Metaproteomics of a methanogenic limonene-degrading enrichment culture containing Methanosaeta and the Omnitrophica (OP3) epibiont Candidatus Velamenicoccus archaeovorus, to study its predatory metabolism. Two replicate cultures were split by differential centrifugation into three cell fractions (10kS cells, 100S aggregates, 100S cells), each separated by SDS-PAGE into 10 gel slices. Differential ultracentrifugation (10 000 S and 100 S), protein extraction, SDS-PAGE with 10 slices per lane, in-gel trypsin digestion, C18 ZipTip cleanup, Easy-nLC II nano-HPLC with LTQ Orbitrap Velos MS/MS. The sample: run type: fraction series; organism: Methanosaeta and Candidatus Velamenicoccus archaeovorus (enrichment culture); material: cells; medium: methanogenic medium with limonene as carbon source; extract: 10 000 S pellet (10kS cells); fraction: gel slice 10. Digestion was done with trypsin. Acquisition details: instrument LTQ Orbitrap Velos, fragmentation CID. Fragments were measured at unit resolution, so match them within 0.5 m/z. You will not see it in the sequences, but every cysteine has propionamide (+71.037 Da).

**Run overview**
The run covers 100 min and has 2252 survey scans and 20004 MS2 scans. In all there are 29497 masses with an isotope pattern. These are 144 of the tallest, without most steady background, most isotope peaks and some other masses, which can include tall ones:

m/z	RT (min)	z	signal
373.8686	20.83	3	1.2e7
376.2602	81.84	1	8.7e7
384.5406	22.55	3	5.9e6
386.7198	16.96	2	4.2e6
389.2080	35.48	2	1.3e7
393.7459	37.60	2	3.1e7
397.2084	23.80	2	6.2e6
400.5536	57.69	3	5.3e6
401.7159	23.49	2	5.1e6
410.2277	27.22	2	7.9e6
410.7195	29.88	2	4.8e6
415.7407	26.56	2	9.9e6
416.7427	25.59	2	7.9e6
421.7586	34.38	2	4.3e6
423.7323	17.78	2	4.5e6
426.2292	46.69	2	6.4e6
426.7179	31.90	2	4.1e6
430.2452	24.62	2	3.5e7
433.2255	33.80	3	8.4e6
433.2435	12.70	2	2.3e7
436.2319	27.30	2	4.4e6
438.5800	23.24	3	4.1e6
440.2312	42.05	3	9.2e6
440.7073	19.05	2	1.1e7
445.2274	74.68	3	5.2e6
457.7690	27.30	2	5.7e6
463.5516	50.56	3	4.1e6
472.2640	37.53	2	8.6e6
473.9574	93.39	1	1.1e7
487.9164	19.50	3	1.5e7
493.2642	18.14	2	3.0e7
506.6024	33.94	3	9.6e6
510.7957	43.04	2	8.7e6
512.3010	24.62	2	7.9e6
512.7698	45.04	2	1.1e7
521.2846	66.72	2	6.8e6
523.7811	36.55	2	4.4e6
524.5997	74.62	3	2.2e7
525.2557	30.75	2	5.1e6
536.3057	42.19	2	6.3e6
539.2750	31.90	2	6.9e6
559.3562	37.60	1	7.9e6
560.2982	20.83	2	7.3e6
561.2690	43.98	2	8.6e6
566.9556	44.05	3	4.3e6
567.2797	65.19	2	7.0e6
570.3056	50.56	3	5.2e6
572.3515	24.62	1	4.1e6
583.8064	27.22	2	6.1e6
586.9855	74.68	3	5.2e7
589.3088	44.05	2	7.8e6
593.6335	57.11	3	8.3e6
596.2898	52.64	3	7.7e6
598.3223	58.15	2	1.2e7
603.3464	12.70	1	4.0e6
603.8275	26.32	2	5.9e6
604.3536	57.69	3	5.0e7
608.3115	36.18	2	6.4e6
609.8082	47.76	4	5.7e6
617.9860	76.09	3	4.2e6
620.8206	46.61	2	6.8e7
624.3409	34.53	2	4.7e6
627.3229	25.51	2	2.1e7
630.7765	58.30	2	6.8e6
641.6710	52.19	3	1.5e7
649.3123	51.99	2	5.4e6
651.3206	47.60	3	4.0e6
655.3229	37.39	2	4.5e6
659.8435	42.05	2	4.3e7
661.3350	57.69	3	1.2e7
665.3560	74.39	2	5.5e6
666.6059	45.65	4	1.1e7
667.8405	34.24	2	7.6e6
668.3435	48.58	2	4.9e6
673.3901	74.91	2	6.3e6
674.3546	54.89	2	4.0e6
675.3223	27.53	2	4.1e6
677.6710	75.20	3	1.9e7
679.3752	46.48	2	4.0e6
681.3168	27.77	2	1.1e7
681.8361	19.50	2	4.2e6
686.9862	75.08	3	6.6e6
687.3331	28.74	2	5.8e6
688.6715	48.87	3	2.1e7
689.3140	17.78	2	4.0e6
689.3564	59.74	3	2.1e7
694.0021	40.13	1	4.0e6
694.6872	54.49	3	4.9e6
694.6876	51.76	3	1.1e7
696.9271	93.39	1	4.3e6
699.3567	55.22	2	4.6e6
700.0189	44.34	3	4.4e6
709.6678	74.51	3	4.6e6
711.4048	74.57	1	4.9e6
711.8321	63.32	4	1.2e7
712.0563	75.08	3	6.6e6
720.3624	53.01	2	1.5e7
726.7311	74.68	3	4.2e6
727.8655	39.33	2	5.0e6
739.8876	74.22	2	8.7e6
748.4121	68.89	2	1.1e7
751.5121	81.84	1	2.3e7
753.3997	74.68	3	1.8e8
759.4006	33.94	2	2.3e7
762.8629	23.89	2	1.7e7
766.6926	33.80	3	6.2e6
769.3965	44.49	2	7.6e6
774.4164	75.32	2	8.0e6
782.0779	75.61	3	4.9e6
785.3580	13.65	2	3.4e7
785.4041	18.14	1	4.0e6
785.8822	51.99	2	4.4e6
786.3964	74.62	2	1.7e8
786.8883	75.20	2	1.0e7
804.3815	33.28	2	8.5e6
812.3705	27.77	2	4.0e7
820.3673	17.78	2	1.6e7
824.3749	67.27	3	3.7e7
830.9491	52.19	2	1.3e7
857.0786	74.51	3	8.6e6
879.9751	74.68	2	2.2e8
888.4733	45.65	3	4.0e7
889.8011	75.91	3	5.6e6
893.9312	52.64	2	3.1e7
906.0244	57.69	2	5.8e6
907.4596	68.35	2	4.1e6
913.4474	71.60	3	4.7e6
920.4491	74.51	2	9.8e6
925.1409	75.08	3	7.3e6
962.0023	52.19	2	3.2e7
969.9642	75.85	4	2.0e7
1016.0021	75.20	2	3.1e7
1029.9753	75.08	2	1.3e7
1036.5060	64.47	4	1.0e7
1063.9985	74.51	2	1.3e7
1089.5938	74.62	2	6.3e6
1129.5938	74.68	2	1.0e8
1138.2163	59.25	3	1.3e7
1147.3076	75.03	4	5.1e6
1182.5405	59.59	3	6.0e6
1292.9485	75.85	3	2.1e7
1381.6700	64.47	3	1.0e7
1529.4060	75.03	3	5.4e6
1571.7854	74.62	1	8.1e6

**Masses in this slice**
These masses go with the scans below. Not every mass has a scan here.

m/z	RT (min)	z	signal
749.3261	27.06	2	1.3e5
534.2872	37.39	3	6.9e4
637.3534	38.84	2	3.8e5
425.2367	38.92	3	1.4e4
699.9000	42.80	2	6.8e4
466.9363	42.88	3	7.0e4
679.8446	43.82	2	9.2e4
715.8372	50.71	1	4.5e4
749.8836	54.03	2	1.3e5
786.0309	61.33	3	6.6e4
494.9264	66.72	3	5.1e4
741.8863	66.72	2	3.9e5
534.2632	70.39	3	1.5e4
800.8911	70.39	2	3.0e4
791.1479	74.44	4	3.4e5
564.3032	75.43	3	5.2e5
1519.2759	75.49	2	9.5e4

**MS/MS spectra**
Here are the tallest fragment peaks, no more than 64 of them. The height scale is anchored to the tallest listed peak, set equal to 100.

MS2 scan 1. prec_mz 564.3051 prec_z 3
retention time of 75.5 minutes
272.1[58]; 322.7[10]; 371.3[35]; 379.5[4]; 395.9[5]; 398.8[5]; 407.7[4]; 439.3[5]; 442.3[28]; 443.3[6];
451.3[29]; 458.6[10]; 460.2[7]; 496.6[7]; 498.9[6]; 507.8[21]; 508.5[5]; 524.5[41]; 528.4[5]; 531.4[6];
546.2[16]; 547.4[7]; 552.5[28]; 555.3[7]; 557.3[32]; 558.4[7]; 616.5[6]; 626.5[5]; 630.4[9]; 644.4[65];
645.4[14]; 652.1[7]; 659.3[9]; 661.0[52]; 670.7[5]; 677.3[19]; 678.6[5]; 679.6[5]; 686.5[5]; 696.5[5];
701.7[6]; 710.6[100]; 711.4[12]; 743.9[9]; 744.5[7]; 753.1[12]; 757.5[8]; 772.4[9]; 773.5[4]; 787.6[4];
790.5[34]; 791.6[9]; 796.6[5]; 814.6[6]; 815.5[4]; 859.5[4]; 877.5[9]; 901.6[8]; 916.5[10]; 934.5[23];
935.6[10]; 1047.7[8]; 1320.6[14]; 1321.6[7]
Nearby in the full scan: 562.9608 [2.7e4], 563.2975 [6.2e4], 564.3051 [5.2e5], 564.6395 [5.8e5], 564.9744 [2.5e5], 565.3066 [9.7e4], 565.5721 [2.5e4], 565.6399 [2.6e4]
Annotated peaks: 710.6: b14++, 644.4: y6, 272.1: y2, 661.0: b13++, 524.5: b10++, 371.3: y3, 790.5: b7, 557.3: y5, 451.3: y9++, 442.3: y4, 934.5: b9, 507.8: y10++, 677.3: b6, 546.2: b5-H2O, 645.4: y6 isotope, 1320.6: b13, 753.1: y14++, 322.7: y6++, 916.5: b9-H2O, 935.6: b9 isotope, 743.9: y14-H2O++, 791.6: b7 isotope, 772.4: b7-H2O, 659.3: b6-H2O, 877.5: b8, 901.6: y9, 757.5: y7, 1047.7: b10, 555.3: y11-H2O++, 558.4: y5 isotope, 547.4: b5-H2O isotope, 1321.6: b13 isotope, 814.6: y8, 443.3: y4 isotope, 498.9: y10-H2O++, 398.8: y8-H2O++, 679.6: y13++, 796.6: y15++, 439.3: b8++, 773.5: b7-H2O isotope, 787.6: y15-H2O++, 859.5: b8-H2O, 407.7: y8++, 815.5: y8 isotope
Top candidate: VSFTELLSGLSDAVPR (99%)

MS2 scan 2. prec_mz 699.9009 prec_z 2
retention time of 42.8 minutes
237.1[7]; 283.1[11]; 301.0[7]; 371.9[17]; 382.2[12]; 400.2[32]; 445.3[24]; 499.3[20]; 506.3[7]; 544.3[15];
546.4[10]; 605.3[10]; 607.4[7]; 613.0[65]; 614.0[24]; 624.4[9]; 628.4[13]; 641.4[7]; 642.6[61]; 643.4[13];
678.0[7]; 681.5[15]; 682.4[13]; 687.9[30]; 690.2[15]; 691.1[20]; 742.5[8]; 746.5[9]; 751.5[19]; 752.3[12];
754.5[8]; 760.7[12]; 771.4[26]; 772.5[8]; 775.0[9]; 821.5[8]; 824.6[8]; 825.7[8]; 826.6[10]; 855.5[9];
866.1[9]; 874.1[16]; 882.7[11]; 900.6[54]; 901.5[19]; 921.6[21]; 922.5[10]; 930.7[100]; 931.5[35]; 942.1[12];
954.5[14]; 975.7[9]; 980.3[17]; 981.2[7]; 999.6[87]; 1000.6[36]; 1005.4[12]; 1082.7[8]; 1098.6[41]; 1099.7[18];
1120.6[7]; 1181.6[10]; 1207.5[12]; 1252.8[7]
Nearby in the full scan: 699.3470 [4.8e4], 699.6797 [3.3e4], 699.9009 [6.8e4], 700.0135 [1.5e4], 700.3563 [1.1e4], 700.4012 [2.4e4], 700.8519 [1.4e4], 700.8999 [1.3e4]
Annotated peaks: 999.6: y10, 642.6: y13++, 900.6: y9, 1098.6: y11, 1000.6: y10 isotope, 400.2: b4, 771.4: y8, 445.3: y5, 499.3: b5, 691.1: precursor-H2O++, 901.5: y9 isotope, 1099.7: y11 isotope, 544.3: y6, 954.5: b9, 628.4: b6, 643.4: y7, 382.2: b4-H2O, 283.1: b3-H2O, 1181.6: b12, 855.5: b8, 754.5: y8-NH3, 772.5: y8 isotope, 1082.7: b11, 301.0: b3, 506.3: b10++, 1252.8: b13
Top candidate: DGKVVEQVVGAVAK (99%)

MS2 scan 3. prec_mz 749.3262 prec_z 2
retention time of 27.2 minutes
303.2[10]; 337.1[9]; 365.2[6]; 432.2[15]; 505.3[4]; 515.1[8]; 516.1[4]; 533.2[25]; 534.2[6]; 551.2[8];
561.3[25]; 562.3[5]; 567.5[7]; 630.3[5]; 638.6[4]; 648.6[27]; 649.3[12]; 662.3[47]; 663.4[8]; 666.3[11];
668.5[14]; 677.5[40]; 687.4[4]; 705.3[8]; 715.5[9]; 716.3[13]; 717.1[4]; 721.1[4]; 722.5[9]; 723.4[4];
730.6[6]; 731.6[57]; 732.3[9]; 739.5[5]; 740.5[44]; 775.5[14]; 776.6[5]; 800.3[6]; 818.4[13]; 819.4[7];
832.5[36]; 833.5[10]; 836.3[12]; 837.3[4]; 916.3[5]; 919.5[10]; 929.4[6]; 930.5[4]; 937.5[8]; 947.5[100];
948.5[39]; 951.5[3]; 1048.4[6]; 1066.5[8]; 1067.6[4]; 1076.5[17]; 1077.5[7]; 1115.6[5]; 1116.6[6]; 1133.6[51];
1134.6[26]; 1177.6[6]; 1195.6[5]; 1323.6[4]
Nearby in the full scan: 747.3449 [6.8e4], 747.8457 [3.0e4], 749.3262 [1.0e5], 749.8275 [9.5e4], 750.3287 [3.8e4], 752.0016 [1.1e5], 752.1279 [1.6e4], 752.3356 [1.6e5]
Annotated peaks: no assignments
Top candidate: no confident match

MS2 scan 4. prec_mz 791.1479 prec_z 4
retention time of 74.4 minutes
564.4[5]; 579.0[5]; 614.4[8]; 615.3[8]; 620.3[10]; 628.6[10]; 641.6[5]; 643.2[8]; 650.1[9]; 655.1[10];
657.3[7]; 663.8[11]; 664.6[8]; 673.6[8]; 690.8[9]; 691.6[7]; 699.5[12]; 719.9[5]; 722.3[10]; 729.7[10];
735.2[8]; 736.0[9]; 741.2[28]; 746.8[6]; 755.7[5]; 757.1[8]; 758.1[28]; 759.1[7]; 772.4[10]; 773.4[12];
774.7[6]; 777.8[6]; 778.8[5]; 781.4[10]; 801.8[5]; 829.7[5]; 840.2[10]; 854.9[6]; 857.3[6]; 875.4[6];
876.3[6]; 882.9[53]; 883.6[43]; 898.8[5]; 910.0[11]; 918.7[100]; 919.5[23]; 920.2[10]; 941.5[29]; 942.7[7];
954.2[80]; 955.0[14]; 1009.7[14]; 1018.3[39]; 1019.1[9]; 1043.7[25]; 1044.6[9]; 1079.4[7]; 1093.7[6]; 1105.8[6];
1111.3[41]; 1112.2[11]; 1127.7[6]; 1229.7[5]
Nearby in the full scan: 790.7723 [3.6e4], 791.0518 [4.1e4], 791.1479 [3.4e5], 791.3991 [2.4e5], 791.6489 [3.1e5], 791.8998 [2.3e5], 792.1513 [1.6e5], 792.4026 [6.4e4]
Annotated peaks: 918.7: y16++, 954.2: y17++, 882.9: y15++, 1111.3: y19++, 1018.3: y18++, 941.5: b9, 758.1: y13++, 741.2: y19+++, 1043.7: y9, 699.5: b13++, 663.8: b12++, 781.4: b14++, 628.6: b11++, 1044.6: y9 isotope, 942.7: b9 isotope, 657.3: y5-H2O, 875.4: y7, 1127.7: b10, 564.4: b10++, 1229.7: y10
Top candidate: TKENAVNAIWQAAYSADVWPASIHDLYK (99%)

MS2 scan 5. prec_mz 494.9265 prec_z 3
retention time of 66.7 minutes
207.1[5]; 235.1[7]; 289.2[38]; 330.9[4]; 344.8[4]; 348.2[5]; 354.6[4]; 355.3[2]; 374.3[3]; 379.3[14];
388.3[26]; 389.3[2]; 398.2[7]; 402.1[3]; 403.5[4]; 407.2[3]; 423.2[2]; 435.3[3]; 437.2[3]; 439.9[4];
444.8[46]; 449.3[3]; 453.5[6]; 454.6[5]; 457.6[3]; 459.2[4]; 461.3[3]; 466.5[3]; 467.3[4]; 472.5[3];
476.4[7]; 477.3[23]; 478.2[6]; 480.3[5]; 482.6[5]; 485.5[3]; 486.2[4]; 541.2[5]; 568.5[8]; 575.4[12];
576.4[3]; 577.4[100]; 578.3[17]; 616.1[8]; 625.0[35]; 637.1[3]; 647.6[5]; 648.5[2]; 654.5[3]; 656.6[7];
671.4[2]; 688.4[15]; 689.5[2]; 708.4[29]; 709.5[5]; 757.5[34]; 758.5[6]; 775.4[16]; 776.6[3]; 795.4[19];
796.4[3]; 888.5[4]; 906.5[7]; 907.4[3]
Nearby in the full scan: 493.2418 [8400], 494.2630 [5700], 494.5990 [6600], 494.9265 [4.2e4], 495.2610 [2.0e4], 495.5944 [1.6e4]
Annotated peaks: 577.4: y5, 444.8: b8-H2O++, 289.2: y5++, 625.0: y11++, 757.5: b7-H2O, 708.4: y6, 388.3: b7++, 795.4: y7, 578.3: y5 isotope, 775.4: b7, 688.4: b6, 379.3: b7-H2O++, 575.4: b5, 568.5: y10++, 398.2: y7++, 906.5: b8, 235.1: b2, 758.5: b7-H2O isotope, 480.3: y4, 207.1: a2, 348.2: b3, 709.5: y6 isotope, 354.6: y6++, 796.4: y7 isotope, 576.4: b5 isotope, 461.3: b4, 776.6: b7 isotope, 907.4: b8 isotope, 423.2: y3, 689.5: b6 isotope
Top candidate: AYIINISMPGFEK (99%)

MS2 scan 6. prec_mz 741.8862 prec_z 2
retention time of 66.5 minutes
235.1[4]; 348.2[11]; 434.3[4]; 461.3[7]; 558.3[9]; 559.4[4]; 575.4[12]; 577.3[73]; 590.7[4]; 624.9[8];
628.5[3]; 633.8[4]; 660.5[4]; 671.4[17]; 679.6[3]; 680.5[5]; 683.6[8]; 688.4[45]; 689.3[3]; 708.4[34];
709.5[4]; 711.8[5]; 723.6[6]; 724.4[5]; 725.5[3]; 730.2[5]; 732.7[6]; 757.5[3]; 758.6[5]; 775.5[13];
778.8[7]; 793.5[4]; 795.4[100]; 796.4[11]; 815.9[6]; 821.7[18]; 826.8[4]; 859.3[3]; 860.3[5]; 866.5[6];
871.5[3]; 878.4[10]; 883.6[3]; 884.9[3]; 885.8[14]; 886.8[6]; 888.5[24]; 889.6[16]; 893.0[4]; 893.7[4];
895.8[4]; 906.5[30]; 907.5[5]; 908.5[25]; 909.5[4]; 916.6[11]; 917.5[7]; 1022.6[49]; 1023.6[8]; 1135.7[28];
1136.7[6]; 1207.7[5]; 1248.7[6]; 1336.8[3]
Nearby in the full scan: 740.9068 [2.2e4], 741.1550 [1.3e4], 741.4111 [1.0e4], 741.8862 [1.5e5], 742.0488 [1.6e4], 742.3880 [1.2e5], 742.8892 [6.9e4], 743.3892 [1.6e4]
Same neutral mass as scan 5, in a different charge state and at about the same time. Shared peaks include that scan's b5, b6, b7, b8, y5, y6, y7 and y11++.
Annotated peaks: 795.4: y7, 577.3: y5, 1022.6: y9, 688.4: b6, 708.4: y6, 906.5: b8, 1135.7: y10, 908.5: y8, 888.5: b8-H2O, 671.4: b6-NH3, 889.6: b8-H2O isotope, 775.5: b7, 575.4: b5, 796.4: y7 isotope, 348.2: b3, 558.3: b5-NH3, 624.9: y11++, 1023.6: y9 isotope, 461.3: b4, 1136.7: y10 isotope, 1248.7: y11, 1207.7: b11, 907.5: b8 isotope, 235.1: b2, 709.5: y6 isotope, 909.5: y8 isotope, 660.5: a6, 1336.8: b12, 757.5: b7-H2O, 689.3: b6 isotope
Top candidate: AYIINISMPGFEK (99%)

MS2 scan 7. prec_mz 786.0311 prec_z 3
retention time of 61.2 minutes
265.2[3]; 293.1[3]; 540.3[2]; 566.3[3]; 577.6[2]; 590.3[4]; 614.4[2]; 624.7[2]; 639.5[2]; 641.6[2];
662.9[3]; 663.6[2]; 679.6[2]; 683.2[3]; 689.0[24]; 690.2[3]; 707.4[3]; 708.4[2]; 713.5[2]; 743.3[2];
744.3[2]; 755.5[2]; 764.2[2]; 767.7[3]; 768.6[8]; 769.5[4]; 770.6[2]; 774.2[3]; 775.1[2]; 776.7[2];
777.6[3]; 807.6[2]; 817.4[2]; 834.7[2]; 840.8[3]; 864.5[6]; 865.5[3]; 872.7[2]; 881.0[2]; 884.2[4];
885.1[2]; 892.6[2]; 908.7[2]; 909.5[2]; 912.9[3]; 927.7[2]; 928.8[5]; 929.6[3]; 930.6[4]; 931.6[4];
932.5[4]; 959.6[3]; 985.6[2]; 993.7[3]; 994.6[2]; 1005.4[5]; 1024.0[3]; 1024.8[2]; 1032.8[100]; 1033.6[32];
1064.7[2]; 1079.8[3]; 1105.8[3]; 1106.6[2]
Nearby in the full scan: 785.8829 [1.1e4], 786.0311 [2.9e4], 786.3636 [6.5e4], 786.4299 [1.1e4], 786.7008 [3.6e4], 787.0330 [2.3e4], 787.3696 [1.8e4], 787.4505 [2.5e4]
Annotated peaks: 1032.8: y17++, 689.0: y17+++, 884.2: b14++, 293.1: b2, 265.2: a2, 777.6: y13++, 817.4: y7, 540.3: y9++, 927.7: y15++
Top candidate: YEPLYHPDYVFDQVEQADK (99%)

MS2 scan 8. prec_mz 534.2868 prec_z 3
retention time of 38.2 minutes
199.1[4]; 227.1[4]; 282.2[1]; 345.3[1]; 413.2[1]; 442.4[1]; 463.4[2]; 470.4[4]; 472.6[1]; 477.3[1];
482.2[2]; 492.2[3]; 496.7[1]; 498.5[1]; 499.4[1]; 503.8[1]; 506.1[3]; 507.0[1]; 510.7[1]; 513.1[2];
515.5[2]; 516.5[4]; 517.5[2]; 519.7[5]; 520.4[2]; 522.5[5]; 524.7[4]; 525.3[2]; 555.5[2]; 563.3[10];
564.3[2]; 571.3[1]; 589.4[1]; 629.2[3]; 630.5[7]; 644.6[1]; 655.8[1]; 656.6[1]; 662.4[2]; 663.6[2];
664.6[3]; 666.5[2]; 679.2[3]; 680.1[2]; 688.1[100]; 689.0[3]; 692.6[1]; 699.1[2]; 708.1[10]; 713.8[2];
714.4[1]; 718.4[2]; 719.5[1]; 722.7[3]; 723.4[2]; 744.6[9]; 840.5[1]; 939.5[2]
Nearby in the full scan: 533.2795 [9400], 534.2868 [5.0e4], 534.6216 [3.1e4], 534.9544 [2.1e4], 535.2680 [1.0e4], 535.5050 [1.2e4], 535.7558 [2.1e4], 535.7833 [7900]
Annotated peaks: 688.1: y13++, 563.3: y5, 744.6: y14++, 630.5: y12++, 519.7: b10++, 199.1: a2, 470.4: b9++, 227.1: b2, 492.2: y4, 664.6: b13++, 713.8: b14++, 939.5: b9, 555.5: b11++, 564.3: y5 isotope
Top candidate: IIDARPSDAVAM(+15.99)AVR (99%)

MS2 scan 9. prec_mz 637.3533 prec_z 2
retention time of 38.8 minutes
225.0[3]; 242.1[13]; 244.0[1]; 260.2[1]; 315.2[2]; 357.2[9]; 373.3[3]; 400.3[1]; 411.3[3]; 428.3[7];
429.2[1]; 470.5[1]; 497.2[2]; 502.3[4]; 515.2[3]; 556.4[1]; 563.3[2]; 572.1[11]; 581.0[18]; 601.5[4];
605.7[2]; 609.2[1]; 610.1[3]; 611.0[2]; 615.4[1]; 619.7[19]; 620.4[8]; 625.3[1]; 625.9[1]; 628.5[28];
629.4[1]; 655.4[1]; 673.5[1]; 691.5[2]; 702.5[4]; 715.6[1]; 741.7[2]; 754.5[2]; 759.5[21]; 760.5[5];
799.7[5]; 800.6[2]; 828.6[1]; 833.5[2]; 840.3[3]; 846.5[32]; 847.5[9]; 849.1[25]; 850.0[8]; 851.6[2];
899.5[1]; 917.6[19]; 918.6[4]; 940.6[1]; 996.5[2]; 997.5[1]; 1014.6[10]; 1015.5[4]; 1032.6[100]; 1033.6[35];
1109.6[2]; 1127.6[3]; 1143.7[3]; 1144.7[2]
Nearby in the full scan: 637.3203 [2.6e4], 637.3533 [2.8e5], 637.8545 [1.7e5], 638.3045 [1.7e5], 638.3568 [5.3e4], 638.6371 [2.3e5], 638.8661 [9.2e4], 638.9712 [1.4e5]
Annotated peaks: 1032.6: y10, 1033.6: y10 isotope, 846.5: y8, 628.5: precursor-H2O++, 759.5: y7, 917.6: y9, 581.0: y11++, 242.1: b2, 572.1: y11-H2O++, 1014.6: b10, 357.2: b3, 847.5: y8 isotope, 428.3: b4, 760.5: y7 isotope, 918.6: y9 isotope, 702.5: y6, 502.3: y4, 601.5: y5, 1127.6: b11, 515.2: b5, 225.0: b2-NH3, 1143.7: y11-NH3, 411.3: b4-NH3, 373.3: y3, 497.2: b5-H2O, 996.5: b10-H2O, 1144.7: y11-NH3 isotope, 260.2: y2, 429.2: b4 isotope
Top candidate: IQDASGTVEILK (99%)

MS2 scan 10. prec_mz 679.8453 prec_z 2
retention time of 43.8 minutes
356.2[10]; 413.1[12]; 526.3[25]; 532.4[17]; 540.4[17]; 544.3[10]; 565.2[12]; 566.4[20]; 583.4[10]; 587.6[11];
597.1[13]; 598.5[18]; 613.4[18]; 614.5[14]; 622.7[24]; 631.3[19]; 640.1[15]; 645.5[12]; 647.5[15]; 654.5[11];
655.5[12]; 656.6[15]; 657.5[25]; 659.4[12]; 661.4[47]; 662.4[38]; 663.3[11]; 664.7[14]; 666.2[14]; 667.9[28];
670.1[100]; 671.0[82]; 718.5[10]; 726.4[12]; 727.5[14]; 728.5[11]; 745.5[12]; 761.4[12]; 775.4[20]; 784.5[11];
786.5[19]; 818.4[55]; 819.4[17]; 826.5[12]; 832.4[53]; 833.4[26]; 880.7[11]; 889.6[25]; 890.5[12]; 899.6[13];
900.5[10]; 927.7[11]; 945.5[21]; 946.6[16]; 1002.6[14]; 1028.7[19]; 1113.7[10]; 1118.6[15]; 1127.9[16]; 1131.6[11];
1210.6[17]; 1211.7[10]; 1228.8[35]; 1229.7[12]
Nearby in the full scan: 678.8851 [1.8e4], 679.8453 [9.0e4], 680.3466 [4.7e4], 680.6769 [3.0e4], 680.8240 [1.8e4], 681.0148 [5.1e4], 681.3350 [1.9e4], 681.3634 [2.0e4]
Annotated peaks: 670.1: precursor-H2O++, 818.4: y7, 889.6: y8, 566.4: y10++, 540.4: b5, 819.4: y7 isotope, 532.4: y4, 647.5: y5, 1002.6: y9, 761.4: y6, 826.5: b8, 890.5: y8 isotope, 1131.6: y10, 356.2: b3
Top candidate: ILELAGNDPEMR via the M+1 peak (99%)

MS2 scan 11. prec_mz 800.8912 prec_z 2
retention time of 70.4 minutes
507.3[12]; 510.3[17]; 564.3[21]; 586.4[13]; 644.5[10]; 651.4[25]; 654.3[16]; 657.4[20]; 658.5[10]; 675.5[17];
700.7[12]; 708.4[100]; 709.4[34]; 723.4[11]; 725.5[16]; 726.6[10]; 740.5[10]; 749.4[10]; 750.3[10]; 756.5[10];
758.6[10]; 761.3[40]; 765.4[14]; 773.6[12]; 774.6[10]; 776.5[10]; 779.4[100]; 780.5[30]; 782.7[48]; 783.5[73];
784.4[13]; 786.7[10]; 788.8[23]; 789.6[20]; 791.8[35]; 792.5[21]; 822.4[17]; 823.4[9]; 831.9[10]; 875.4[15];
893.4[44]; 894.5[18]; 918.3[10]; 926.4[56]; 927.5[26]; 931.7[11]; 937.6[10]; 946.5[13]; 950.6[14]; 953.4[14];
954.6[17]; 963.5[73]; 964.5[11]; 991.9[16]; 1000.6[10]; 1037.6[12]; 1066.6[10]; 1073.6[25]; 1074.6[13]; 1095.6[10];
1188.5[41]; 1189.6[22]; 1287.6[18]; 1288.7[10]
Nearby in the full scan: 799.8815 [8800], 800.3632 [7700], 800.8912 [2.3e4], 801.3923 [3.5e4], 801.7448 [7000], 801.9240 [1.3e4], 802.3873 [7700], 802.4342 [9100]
Annotated peaks: 779.4: y7, 708.4: y6, 926.4: y8, 893.4: b8, 1188.5: y10, 791.8: precursor-H2O++, 709.4: y6 isotope, 780.5: y7 isotope, 927.5: y8 isotope, 1073.6: y9, 651.4: y5, 1189.6: y10 isotope, 564.3: y4, 657.4: b6-H2O, 894.5: b8 isotope, 1287.6: y11, 822.4: b7, 510.3: b5-H2O, 675.5: b6, 875.4: b8-H2O, 950.6: b9, 1074.6: y9 isotope, 1037.6: b10, 658.5: b6-H2O isotope, 1288.7: y11 isotope, 644.5: y11++, 823.4: b7 isotope
Top candidate: EAIVDFFAGSNQFR (99%)

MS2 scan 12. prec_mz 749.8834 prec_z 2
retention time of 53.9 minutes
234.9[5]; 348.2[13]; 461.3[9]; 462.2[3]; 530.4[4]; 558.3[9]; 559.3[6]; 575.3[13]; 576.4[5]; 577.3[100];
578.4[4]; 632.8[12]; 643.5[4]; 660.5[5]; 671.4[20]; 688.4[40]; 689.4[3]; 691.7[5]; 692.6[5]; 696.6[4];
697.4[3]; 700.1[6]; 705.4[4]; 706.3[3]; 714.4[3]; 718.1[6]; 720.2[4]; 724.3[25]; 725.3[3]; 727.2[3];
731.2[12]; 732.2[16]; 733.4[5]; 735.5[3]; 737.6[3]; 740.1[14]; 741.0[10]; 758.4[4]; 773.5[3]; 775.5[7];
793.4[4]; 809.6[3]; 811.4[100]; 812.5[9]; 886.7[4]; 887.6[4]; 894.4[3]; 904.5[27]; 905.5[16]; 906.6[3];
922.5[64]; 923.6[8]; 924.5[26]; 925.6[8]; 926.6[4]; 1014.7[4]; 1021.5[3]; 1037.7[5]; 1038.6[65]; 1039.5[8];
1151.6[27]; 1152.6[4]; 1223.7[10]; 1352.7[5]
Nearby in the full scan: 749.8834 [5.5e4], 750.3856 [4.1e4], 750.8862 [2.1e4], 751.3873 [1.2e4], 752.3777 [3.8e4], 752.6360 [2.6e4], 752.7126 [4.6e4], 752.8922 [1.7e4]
Relative to scan 6, the neutral mass is about 15.99 Da heavier. Recurring here: that scan's b3, b4, b5, b6, b7 and y5. Shifted by that mass: that scan's b8 to 922.5, b11 to 1223.7, b12 to 1352.7, y6 to 724.3, y7 to 811.4.
Annotated peaks: 577.3: y5, 811.4: y7, 1038.6: y9, 922.5: b8, 688.4: b6, 904.5: b8-H2O, 1151.6: y10, 924.5: y8, 724.3: y6, 671.4: b6-NH3, 348.2: b3, 575.3: b5, 632.8: y11++, 1223.7: b11, 558.3: b5-NH3, 812.5: y7 isotope, 461.3: b4, 1039.5: y9 isotope, 923.6: b8 isotope, 925.6: y8 isotope, 775.5: b7, 1352.7: b12, 660.5: a6, 1152.6: y10 isotope, 793.4: y7-H2O, 578.4: y5 isotope, 758.4: b7-NH3, 714.4: y12++, 725.3: y6 isotope, 689.4: b6 isotope, 1021.5: y9-NH3
Top candidate: AYIINISM(+15.99)PGFEK (99%)

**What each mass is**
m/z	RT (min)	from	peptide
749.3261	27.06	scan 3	unlabelled
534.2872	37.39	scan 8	IIDARPSDAVAM(+15.99)AVR
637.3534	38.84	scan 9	IQDASGTVEILK
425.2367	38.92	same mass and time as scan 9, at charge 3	IQDASGTVEILK
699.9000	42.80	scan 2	DGKVVEQVVGAVAK
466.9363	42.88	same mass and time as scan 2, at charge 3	DGKVVEQVVGAVAK
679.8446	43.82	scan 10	ILELAGNDPEMR via the M+1 peak
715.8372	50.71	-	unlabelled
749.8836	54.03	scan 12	AYIINISM(+15.99)PGFEK
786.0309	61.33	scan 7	YEPLYHPDYVFDQVEQADK
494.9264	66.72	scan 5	AYIINISMPGFEK
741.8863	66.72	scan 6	AYIINISMPGFEK
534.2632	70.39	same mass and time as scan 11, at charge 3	EAIVDFFAGSNQFR
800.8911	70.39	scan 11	EAIVDFFAGSNQFR
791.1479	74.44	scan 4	TKENAVNAIWQAAYSADVWPASIHDLYK
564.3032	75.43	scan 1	VSFTELLSGLSDAVPR
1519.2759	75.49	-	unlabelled